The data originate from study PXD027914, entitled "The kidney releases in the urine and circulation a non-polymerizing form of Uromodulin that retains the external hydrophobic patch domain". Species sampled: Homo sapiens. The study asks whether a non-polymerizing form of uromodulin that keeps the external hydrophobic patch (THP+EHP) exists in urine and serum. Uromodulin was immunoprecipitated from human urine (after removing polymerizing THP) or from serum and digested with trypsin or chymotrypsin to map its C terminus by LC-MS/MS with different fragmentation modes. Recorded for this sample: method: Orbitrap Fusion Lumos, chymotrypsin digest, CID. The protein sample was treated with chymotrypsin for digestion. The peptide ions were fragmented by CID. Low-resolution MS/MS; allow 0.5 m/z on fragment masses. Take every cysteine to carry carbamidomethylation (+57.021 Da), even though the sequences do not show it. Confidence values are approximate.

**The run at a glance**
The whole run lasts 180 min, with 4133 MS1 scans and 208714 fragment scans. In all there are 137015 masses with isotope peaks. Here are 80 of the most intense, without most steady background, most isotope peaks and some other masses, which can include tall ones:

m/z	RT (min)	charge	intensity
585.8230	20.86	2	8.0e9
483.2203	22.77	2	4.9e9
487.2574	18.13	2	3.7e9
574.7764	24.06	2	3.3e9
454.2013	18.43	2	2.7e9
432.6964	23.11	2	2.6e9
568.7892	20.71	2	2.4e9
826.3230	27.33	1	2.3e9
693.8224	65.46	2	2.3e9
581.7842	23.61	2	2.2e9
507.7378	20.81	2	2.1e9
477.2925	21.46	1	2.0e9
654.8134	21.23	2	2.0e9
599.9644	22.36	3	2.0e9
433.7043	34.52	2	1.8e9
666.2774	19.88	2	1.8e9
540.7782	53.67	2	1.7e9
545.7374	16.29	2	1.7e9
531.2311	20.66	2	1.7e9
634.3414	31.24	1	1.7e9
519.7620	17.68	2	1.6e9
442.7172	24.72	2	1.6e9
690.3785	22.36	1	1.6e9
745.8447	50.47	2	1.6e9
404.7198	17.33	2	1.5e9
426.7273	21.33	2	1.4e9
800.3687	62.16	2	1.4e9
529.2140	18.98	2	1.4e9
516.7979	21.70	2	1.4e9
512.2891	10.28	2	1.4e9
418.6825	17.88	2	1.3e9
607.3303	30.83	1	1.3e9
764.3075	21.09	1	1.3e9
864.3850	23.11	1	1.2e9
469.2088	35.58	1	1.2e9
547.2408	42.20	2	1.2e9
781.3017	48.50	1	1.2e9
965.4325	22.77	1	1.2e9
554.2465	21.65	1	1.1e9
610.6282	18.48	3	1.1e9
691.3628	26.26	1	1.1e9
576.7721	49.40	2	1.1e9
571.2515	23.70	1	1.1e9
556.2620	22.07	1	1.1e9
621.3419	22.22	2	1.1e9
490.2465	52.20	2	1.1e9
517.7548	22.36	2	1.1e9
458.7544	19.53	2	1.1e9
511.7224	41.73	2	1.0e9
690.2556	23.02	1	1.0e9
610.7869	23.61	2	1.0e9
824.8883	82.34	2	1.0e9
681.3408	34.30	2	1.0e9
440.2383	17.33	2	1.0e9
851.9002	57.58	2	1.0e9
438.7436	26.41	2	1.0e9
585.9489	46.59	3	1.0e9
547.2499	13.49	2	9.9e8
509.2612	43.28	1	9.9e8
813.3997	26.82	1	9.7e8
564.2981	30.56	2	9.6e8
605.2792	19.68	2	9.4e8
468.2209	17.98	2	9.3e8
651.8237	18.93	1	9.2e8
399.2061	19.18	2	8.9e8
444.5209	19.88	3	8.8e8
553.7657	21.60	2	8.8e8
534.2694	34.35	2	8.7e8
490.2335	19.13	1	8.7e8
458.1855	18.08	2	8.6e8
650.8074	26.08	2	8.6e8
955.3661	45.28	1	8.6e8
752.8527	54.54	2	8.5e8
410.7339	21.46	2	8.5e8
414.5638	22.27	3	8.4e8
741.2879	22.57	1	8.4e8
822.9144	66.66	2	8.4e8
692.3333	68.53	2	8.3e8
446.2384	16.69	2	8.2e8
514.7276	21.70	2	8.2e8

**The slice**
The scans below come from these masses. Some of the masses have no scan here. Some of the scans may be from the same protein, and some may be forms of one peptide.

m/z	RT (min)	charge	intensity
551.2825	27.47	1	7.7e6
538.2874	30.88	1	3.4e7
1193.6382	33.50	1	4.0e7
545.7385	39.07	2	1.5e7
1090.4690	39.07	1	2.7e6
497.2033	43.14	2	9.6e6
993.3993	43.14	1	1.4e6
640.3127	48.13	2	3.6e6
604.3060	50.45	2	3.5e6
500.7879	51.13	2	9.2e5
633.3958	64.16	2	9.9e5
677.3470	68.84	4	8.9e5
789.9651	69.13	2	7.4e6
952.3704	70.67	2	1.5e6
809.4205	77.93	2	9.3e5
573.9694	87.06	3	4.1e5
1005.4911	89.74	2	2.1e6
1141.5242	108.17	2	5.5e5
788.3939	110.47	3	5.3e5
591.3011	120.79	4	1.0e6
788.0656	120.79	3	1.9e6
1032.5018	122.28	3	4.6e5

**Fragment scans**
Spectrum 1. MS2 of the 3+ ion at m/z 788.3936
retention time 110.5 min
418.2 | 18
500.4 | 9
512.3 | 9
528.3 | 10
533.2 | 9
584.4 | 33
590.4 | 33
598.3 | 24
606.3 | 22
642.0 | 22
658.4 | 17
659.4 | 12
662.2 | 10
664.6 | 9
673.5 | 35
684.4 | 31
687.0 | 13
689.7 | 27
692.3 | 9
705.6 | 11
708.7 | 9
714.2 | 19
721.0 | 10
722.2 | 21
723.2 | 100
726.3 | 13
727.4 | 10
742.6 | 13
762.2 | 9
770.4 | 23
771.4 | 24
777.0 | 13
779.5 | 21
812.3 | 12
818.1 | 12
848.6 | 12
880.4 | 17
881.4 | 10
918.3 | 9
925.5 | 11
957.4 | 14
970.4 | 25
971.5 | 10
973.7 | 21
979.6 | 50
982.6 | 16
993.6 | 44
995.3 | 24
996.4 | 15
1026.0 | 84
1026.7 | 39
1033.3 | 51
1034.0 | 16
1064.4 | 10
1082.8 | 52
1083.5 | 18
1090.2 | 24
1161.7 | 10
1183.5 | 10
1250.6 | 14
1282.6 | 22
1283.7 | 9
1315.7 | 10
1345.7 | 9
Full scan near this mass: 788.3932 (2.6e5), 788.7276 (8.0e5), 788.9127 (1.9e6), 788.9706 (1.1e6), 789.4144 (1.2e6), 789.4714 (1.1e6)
Candidate peptides:
1. AQVTDVDKAVAAAKDAFEN(+0.98)GRW (90%)
Identified fragments: 418.2 y3, 533.2 y4, 584.4 y16^3, 662.2 y5, 722.2 y20^3, 742.6 b15^2, 818.1 y15^2, 880.4 y7, 881.4 y7 iso1, 973.7 b19^2 or y18-H2O^2, 982.6 y18^2, 995.3 y8, 996.4 y8 iso1, 1033.3 y19^2, 1082.8 y20^2

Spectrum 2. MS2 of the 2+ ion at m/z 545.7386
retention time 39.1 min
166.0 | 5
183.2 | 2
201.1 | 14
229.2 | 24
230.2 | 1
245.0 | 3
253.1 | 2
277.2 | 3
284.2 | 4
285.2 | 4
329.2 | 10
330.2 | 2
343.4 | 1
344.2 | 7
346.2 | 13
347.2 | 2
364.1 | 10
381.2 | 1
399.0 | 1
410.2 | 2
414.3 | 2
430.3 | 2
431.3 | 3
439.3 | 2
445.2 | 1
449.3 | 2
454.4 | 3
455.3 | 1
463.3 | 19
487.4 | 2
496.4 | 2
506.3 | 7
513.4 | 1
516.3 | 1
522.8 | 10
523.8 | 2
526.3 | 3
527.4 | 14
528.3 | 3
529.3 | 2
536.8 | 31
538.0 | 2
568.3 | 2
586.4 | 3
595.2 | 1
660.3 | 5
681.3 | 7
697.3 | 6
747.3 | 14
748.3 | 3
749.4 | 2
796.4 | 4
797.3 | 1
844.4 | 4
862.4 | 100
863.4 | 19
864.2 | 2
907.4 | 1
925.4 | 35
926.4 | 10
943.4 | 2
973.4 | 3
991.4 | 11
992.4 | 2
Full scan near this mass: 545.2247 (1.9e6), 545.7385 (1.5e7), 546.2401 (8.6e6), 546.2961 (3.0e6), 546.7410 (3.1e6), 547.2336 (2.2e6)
Candidate peptides:
1. VEDSIHDEF (99%)
Identified fragments: 166.0 y1, 201.1 a2, 229.2 b2, 277.2 y2-H2O, 344.2 b3, 410.2 y3, 431.3 b4, 463.3 b8^2, 526.3 b5-H2O, 536.8 precursor-H2O^2, 660.3 y5, 681.3 b6, 747.3 y6, 748.3 y6 iso1, 796.4 b7, 797.3 b7 iso1, 844.4 y7-H2O, 862.4 y7, 863.4 y7 iso1, 907.4 b8-H2O, 925.4 b8, 926.4 b8 iso1, 973.4 y8-H2O, 991.4 y8, 992.4 y8 iso1

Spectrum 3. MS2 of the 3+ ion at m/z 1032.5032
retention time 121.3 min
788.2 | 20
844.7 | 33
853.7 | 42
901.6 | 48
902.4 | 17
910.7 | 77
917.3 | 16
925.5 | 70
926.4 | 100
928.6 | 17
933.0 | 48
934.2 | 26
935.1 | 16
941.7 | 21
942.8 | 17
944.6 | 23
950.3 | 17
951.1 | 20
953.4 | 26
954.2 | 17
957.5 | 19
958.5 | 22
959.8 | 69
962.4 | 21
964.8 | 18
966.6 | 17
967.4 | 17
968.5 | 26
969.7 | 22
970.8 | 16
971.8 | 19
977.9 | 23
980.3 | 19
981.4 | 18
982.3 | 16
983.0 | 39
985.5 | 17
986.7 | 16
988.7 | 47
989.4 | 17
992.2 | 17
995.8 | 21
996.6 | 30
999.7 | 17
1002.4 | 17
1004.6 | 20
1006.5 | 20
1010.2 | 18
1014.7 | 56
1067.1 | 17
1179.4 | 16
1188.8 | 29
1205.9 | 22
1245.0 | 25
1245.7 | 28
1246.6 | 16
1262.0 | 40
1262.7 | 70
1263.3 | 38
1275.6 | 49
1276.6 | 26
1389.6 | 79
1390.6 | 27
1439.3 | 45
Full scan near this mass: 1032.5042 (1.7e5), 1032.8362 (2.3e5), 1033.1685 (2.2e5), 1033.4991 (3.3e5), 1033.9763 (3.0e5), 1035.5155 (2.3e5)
Candidate peptides:
1. IGGEFVDAEGAKTSETINPTDGSVICQVSL as its M+1 isotope (75%)
Identified fragments: 853.7 b17^2, 910.7 b18^2, 957.5 b10-H2O, 962.4 y9, 1067.1 b21^2, 1188.8 b24^2, 1245.0 b25^2, 1275.6 y12 or b13, 1389.6 y13, 1390.6 y13 iso1

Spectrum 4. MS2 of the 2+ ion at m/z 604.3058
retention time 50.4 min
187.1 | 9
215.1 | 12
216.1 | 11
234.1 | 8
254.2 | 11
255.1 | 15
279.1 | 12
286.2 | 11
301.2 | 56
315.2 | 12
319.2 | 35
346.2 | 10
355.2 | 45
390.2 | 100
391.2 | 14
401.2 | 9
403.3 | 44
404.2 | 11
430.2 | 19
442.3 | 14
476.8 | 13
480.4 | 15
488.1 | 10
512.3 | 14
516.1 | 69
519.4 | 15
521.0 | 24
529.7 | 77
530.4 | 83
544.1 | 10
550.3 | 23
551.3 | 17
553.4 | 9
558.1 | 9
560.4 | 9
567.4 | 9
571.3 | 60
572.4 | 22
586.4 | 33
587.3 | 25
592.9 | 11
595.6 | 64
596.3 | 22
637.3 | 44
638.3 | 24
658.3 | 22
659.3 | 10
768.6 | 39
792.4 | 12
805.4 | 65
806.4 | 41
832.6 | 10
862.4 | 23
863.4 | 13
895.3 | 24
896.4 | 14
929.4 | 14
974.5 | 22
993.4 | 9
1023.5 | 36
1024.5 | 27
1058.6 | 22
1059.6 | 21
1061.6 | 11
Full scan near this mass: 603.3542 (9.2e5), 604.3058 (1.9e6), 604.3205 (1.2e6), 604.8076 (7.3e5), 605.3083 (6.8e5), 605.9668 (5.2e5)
Candidate peptides:
1. IAKEESFGPVM (99%)
Identified fragments: 346.2 y3, 403.3 y4, 404.2 y4 iso1, 442.3 b4, 512.3 y9^2, 550.3 y5, 553.4 b5-H2O, 571.3 b5, 572.4 b5 iso1, 595.6 precursor-H2O^2, 637.3 y6, 658.3 b6, 659.3 b6 iso1, 805.4 b7, 806.4 b7 iso1, 862.4 b8, 863.4 b8 iso1, 895.3 y8, 896.4 y8 iso1, 1023.5 y9, 1024.5 y9 iso1, 1058.6 b10

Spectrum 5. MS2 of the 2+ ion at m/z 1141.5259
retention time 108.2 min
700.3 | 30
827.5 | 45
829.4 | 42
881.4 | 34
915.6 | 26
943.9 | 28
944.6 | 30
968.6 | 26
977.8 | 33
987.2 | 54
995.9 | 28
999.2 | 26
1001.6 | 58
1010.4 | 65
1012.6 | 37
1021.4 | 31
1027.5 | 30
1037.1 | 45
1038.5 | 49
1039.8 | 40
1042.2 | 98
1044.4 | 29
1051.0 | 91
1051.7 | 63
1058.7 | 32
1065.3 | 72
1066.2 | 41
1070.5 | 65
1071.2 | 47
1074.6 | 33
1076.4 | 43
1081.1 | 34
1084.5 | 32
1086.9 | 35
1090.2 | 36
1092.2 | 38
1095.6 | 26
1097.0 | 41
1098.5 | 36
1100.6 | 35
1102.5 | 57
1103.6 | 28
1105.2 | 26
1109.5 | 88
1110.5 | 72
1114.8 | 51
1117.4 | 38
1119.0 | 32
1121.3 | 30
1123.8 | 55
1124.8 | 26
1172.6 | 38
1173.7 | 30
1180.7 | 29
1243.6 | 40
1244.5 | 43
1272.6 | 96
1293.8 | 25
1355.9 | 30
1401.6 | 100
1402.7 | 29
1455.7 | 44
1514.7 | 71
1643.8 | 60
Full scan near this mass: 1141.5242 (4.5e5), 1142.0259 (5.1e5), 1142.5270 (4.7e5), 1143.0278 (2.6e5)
Candidate peptides:
1. VEEVKELCDGLELENEDVY (99%)
Identified fragments: 827.5 b7, 881.4 y7, 943.9 b16^2, 1010.4 y8, 1027.5 y17^2, 1084.5 b9-H2O, 1092.2 y18^2, 1102.5 b9, 1103.6 b9 iso1, 1180.7 y10, 1272.6 b11, 1401.6 b12, 1402.7 b12 iso1, 1455.7 y12, 1514.7 b13, 1643.8 b14

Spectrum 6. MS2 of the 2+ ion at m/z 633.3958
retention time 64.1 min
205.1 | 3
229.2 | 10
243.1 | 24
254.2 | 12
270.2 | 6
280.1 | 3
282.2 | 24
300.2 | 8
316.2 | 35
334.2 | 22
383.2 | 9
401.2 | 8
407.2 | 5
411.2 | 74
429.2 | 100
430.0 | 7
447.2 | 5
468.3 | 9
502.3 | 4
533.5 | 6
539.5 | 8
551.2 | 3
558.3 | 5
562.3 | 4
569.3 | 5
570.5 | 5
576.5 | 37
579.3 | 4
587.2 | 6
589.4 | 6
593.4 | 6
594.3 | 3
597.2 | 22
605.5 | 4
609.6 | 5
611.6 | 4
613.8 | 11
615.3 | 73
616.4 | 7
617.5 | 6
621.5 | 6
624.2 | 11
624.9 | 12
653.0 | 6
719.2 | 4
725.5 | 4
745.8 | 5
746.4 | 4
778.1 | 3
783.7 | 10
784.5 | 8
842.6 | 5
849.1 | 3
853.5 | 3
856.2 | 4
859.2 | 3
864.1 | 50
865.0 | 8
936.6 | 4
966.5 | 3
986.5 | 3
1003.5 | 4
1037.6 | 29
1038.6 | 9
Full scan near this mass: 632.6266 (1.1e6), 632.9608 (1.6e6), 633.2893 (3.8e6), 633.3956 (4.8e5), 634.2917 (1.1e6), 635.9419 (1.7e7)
Candidate peptides:
1. TVVIKPAQVTPL (98%)
Identified fragments: 229.2 y2, 282.2 b3-H2O, 300.2 b3, 411.2 y4-H2O, 429.2 y4, 621.5 b6-NH3, 624.2 precursor-H2O^2, 725.5 y7, 853.5 y8, 936.6 b9, 966.5 y9, 1037.6 b10, 1038.6 b10 iso1

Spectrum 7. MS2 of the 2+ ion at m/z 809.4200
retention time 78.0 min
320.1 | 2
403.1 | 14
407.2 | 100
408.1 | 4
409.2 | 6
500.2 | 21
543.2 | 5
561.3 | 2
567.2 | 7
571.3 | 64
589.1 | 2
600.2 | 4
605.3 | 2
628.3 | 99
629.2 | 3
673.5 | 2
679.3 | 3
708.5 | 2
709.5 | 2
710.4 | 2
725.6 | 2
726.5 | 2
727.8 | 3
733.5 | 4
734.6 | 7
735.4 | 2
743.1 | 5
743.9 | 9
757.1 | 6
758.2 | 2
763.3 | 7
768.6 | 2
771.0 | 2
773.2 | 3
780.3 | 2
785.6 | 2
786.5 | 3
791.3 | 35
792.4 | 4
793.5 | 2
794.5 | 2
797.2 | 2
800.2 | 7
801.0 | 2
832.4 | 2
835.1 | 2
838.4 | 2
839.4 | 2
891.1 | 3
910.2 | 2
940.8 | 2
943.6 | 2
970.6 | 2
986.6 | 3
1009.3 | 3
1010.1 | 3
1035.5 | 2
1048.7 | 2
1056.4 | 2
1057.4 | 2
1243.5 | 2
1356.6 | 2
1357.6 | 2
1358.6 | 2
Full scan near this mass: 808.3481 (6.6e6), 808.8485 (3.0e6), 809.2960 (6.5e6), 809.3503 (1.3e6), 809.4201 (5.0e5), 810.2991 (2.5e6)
Candidate peptides:
1. ELTEAELVTAEAVRS (80%)
Identified fragments: 543.2 y5-H2O, 561.3 y5, 673.5 b6, 733.5 y7, 786.5 b7, 986.6 b9, 1057.4 b10, 1356.6 b13, 1357.6 y13-H2O, 1358.6 y13-H2O iso1

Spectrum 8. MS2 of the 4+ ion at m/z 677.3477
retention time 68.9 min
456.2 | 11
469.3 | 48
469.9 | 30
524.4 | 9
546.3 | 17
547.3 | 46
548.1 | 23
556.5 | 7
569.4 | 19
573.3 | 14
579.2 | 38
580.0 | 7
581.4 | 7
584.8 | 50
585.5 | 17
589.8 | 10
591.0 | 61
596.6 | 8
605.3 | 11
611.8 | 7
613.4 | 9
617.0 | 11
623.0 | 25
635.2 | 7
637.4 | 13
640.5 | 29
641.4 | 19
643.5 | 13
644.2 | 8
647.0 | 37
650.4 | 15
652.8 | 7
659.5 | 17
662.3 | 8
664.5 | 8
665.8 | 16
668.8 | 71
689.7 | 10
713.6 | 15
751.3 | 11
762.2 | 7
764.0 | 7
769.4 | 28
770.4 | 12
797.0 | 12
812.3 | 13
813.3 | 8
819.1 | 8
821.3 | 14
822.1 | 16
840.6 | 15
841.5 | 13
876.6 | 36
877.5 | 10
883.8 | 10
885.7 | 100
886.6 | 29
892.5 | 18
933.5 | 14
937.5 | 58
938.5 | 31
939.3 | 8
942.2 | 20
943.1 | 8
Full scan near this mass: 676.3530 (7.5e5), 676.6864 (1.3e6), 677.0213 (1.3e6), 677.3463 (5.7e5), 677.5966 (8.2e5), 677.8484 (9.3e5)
Candidate peptides:
1. EGIQKKETAKINWDQPAEAIHNW (99%)
Identified fragments: 456.2 y3, 469.3 y8^2, 556.5 b5, 569.4 y4, 591.0 b15^3 or y10^2, 640.5 y5, 647.0 b17^3, 764.0 b13^2, 769.4 y6, 770.4 y6 iso1, 840.6 y7, 876.6 b15-H2O^2, 885.7 b15^2, 937.5 y8, 938.5 y8 iso1

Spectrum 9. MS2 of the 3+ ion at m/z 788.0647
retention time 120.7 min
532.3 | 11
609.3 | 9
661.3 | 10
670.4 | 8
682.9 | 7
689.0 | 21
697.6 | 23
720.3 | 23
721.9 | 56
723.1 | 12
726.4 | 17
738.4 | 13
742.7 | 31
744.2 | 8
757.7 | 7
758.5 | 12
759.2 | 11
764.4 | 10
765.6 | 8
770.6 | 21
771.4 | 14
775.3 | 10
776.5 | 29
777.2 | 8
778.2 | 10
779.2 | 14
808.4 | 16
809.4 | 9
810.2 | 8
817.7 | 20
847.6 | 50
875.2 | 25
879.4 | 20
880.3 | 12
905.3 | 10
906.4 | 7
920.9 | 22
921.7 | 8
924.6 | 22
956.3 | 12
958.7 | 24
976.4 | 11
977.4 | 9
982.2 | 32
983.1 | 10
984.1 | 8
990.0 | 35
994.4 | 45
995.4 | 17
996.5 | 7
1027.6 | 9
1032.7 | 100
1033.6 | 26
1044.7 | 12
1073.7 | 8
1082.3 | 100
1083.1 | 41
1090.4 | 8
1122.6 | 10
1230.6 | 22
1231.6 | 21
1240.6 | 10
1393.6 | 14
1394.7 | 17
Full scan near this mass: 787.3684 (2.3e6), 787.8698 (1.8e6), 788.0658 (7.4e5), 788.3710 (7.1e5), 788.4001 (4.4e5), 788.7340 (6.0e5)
Compared with scan 1, the neutral mass is about 0.99 Da lighter. Shared peaks include that scan's b15^2, y15^2, y18^2, y20^2 and y20^3.
Candidate peptides:
1. AQVTDVDKAVAAAKDAFENGRW (99%)
Identified fragments: 532.3 y4, 661.3 y5, 689.0 y19^3, 720.3 b21^3, 721.9 y20^3, 742.7 b15^2, 778.2 b16^2, 808.4 y6, 809.4 y6 iso1, 817.7 y15^2, 875.2 y16^2, 879.4 y7, 880.3 y7 iso1, 924.6 y17^2, 976.4 y8-H2O, 977.4 y8-H2O iso1, 982.2 y18^2, 994.4 y8, 995.4 y8 iso1, 1027.6 b10, 1032.7 y19^2, 1082.3 y20^2, 1122.6 y9, 1240.6 b13

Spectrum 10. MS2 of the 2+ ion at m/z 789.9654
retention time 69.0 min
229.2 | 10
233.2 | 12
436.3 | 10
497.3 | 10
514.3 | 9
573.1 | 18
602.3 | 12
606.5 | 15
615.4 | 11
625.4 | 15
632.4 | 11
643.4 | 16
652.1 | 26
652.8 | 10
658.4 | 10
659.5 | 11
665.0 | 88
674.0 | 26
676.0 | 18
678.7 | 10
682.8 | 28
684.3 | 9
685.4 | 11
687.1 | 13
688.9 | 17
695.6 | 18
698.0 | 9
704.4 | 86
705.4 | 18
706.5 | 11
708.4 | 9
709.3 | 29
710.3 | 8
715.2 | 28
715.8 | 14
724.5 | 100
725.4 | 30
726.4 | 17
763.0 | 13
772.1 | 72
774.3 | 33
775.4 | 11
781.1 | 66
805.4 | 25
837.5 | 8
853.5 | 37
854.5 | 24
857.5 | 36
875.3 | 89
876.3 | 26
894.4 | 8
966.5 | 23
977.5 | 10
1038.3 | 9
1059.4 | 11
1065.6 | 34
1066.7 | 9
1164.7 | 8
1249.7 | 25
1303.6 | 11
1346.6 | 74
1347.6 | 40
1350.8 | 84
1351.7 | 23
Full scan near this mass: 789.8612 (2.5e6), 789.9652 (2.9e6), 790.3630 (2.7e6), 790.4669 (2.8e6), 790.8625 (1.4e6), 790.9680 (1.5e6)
Compared with scan 6, this peptide measures about 313.14 Da heavier. The peaks in common include scan 6's y2, y7, y8 and y9. Shifted by that mass: that scan's b9 to 1249.7 (b13 here), b10 to 1350.8 (b14 here).
Candidate peptides:
1. AAGNTVVIKPAQVTPL (99%)
Identified fragments: 229.2 y2, 497.3 b6-NH3, 514.3 b6, 708.4 b8-H2O or y7-NH3, 709.3 b8-NH3, 710.3 b8-NH3 iso1, 724.5 b15^2, 725.4 y7, 781.1 precursor-H2O^2, 837.5 b9-NH3, 853.5 y8, 966.5 y9, 1065.6 y10, 1066.7 y10 iso1, 1164.7 y11, 1249.7 b13, 1350.8 b14, 1351.7 b14 iso1

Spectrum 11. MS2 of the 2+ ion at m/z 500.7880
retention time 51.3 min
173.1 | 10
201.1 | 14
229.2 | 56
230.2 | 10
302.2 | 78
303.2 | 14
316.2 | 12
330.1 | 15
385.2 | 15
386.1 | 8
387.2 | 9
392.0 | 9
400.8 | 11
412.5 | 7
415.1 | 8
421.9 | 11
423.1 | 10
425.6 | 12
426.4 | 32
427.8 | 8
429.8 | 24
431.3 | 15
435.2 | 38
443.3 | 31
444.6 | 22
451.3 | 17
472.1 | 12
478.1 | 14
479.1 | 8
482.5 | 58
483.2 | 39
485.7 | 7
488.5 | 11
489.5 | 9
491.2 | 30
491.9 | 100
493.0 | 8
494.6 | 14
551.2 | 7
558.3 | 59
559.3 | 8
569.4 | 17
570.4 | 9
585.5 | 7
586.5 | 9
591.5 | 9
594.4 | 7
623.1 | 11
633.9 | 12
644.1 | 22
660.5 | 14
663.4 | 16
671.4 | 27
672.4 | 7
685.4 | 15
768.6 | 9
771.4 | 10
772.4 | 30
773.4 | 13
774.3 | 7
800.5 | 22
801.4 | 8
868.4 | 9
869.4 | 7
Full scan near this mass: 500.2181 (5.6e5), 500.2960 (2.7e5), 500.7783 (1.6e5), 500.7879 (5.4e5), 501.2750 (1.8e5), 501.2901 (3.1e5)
Candidate peptides:
1. SLELGGKSPL (99%)
Identified fragments: 173.1 a2, 201.1 b2, 229.2 y2, 302.2 a3, 316.2 y3, 330.1 b3, 400.8 y8^2, 435.2 b9^2, 443.3 b4, 491.9 precursor-H2O^2, 558.3 y6, 559.3 y6 iso1, 671.4 y7, 672.4 y7 iso1, 685.4 b7, 772.4 b8, 773.4 b8 iso1, 800.5 y8, 801.4 y8 iso1, 869.4 b9

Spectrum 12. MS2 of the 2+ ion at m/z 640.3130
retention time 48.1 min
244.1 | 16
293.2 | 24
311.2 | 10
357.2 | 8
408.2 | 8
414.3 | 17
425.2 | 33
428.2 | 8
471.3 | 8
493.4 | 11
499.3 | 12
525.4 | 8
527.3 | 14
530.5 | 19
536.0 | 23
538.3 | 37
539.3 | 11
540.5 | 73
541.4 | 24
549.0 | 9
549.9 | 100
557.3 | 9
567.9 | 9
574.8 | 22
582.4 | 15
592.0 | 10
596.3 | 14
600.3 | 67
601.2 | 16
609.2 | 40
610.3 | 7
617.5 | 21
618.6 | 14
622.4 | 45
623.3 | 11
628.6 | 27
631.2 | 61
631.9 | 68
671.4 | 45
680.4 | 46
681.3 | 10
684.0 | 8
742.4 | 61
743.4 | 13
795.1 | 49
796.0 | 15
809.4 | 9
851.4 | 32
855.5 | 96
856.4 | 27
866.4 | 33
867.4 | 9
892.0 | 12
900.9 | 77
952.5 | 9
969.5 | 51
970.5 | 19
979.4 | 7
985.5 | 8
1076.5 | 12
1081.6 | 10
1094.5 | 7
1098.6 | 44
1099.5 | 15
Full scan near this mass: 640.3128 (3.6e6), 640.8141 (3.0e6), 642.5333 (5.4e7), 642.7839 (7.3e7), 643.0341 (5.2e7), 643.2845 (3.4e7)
Candidate peptides:
1. GKDLGEAALNEY (99%)
Identified fragments: 311.2 y2, 408.2 y3-NH3, 414.3 b4, 425.2 y3, 428.2 b9^2, 471.3 b5, 538.3 y4, 539.3 y4 iso1, 549.9 b11^2, 582.4 b6-H2O, 600.3 b6, 601.2 b6 iso1, 609.2 y5, 610.3 y5 iso1, 631.2 precursor-H2O^2, 671.4 b7, 680.4 y6, 681.3 y6 iso1, 742.4 b8, 743.4 b8 iso1, 809.4 y7, 855.5 b9, 856.4 b9 iso1, 866.4 y8, 867.4 y8 iso1, 952.5 b10-NH3, 969.5 b10, 970.5 b10 iso1, 979.4 y9, 1081.6 b11-NH3, 1094.5 y10, 1098.6 b11, 1099.5 b11 iso1

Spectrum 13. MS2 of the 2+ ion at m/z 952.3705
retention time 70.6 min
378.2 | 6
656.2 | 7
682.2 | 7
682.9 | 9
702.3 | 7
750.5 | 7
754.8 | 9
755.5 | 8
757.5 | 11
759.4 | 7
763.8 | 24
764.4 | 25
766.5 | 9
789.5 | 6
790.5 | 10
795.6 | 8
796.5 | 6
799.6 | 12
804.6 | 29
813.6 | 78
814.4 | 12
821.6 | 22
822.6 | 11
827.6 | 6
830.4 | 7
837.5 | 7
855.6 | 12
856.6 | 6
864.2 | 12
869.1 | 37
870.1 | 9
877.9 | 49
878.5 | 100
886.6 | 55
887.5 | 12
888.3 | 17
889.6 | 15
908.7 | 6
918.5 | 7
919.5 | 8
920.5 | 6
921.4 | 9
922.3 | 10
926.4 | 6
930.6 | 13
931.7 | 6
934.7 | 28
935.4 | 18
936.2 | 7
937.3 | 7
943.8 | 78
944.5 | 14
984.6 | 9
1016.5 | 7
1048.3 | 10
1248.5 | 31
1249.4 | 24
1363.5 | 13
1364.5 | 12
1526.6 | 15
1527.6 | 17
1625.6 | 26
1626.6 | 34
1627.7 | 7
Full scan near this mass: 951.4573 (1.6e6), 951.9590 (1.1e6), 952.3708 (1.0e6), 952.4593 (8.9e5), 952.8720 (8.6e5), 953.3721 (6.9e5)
Candidate peptides:
1. RGDDEEGECSIDYVEM (99%)
Identified fragments: 378.2 y3, 656.2 y5, 682.2 b12^2, 702.3 b6, 759.4 b7, 763.8 b13^2, 813.6 b14^2, 877.9 b15^2, 888.3 b8, 943.8 precursor-H2O^2, 1016.5 y8, 1048.3 b9, 1248.5 b11, 1249.4 b11 iso1, 1363.5 b12, 1364.5 b12 iso1, 1526.6 b13, 1527.6 b13 iso1, 1625.6 b14

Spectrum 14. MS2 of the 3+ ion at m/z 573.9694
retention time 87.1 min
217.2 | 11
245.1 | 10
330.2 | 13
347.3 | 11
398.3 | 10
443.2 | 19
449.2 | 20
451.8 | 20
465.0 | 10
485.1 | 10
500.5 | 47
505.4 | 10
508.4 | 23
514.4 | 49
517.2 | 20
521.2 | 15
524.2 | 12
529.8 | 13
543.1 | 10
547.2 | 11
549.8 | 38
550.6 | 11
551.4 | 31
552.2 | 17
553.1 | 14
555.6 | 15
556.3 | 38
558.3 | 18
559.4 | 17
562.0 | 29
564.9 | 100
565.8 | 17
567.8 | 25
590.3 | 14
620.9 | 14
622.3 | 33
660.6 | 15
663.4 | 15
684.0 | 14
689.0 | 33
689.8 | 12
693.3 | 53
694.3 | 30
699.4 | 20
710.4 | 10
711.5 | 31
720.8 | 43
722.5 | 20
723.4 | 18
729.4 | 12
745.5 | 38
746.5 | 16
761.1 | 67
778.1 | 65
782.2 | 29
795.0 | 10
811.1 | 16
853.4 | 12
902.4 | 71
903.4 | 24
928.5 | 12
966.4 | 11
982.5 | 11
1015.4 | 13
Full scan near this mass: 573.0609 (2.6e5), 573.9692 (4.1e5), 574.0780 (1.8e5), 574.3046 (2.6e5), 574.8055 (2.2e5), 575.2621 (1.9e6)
Relative to scan 9, the neutral mass is about 642.29 Da lighter. Recurring here: scan 9's b16^2. Shifted by that mass, divided by the ion's charge: that scan's y19^2 to 711.5 (y14^2 here), y20^2 to 761.1 (y15^2 here).
Candidate peptides:
1. AQVTDVDKAVAAAKDAF (99%)
Identified fragments: 347.3 y7^2, 465.0 b9^2, 514.4 b10^2, 549.8 b11^2, 551.4 y5, 620.9 b13^2, 622.3 y6, 693.3 y7, 694.3 y7 iso1, 711.5 y14^2, 729.4 b7, 761.1 y15^2, 778.1 b16^2, 928.5 b9

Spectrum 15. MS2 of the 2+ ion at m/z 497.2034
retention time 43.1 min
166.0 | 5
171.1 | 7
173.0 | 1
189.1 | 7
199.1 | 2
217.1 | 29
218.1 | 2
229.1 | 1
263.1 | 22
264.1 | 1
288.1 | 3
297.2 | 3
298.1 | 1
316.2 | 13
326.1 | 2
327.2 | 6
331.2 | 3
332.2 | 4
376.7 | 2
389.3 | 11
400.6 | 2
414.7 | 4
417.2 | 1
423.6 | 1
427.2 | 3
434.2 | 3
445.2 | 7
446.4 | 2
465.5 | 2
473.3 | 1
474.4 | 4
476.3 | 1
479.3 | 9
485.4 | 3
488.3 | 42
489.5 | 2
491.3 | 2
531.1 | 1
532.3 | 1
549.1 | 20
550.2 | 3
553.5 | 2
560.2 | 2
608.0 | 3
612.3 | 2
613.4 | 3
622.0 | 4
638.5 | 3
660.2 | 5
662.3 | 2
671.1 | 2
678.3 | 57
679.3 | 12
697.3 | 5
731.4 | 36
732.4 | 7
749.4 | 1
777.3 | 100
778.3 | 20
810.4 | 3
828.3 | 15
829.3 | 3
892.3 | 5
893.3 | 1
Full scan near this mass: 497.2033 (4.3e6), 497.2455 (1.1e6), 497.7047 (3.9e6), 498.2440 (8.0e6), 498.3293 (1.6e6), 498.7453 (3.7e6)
Candidate peptides:
1. TDVEDHMF (99%)
Identified fragments: 166.0 y1, 189.1 a2, 217.1 b2, 288.1 a3, 297.2 y2, 316.2 b3, 389.3 y6^2, 427.2 b4-H2O, 434.2 y3, 445.2 b4, 488.3 precursor-H2O^2, 549.1 y4, 550.2 y4 iso1, 560.2 b5, 660.2 y5-H2O, 678.3 y5, 697.3 b6, 777.3 y6, 778.3 y6 iso1, 810.4 b7-H2O, 828.3 b7, 829.3 b7 iso1, 892.3 y7, 893.3 y7 iso1

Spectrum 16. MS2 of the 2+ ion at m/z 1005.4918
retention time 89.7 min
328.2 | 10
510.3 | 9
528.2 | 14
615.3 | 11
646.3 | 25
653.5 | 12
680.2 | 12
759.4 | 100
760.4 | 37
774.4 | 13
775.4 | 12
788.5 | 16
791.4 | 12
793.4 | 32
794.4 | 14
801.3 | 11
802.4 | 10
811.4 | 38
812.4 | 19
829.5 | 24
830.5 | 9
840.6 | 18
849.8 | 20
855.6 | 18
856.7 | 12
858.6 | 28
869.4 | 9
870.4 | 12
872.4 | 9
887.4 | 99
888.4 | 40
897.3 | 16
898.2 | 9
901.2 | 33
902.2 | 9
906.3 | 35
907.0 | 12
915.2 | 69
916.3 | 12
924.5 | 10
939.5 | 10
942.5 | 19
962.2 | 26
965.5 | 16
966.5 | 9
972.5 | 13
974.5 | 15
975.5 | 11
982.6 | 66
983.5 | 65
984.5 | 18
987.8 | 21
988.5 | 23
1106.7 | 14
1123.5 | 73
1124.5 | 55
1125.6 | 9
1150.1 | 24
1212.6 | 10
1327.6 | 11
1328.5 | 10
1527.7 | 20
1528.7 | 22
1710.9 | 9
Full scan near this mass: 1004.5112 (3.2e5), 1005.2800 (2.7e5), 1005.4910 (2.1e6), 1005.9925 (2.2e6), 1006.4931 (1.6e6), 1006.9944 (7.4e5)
Candidate peptides:
1. LQKECEVLPDDTVSTLY (90%)
Identified fragments: 788.5 b6, 858.6 b15^2, 869.4 b7-H2O, 870.4 b7-NH3, 887.4 b7, 888.4 b7 iso1, 915.2 b16^2, 972.5 a8, 982.6 b8-H2O, 1123.5 y10, 1124.5 y10 iso1, 1212.6 b10, 1327.6 b11, 1328.5 b11 iso1, 1527.7 b13, 1528.7 b13 iso1

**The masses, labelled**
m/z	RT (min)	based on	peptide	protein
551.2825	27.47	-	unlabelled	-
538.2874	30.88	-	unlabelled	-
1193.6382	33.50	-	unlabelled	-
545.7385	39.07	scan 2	VEDSIHDEF	ALDH1L1
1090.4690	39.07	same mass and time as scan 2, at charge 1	VEDSIHDEF	ALDH1L1
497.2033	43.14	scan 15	TDVEDHMF	ALDH1L1
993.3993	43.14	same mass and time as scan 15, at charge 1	TDVEDHMF	ALDH1L1
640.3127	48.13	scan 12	GKDLGEAALNEY	ALDH1L1
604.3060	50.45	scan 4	IAKEESFGPVM	ALDH1L1
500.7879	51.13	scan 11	SLELGGKSPL	ALDH1L1 (or a close relative)
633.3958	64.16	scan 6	TVVIKPAQVTPL	ALDH1L1
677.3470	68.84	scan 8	EGIQKKETAKINWDQPAEAIHNW	ALDH1L1
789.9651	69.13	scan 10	AAGNTVVIKPAQVTPL	ALDH1L1
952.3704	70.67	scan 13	RGDDEEGECSIDYVEM	ALDH1L1
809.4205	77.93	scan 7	ELTEAELVTAEAVRS (uncertain)	ALDH1L1, if the peptide is right
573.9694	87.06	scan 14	AQVTDVDKAVAAAKDAF	ALDH1L1
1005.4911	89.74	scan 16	LQKECEVLPDDTVSTLY	ALDH1L1
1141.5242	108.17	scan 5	VEEVKELCDGLELENEDVY	ALDH1L1
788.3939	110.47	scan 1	AQVTDVDKAVAAAKDAFEN(+0.98)GRW	ALDH1L1
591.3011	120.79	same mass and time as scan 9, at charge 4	AQVTDVDKAVAAAKDAFENGRW	ALDH1L1
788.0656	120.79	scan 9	AQVTDVDKAVAAAKDAFENGRW	ALDH1L1
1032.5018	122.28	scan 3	IGGEFVDAEGAKTSETINPTDGSVICQVSL as its M+1 isotope (uncertain)	ALDH1L1, if the peptide is right

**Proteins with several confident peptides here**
- Scans 1, 2, 4, 5, 6, 8, 9, 10, 11, 12, 13, 14, 15 and 16: 13 peptides of Cytosolic 10-formyltetrahydrofolate dehydrogenase (ALDH1L1, O75891). These scans cover residues 148-164, 201-223, 361-379, 396-411, 456-477, 589-604, 671-680, 715-723, 792-810 and 881-892 of its 902 residues. 1 of the peptides could also come from a close relative. Scans 3 and 7 may belong here too.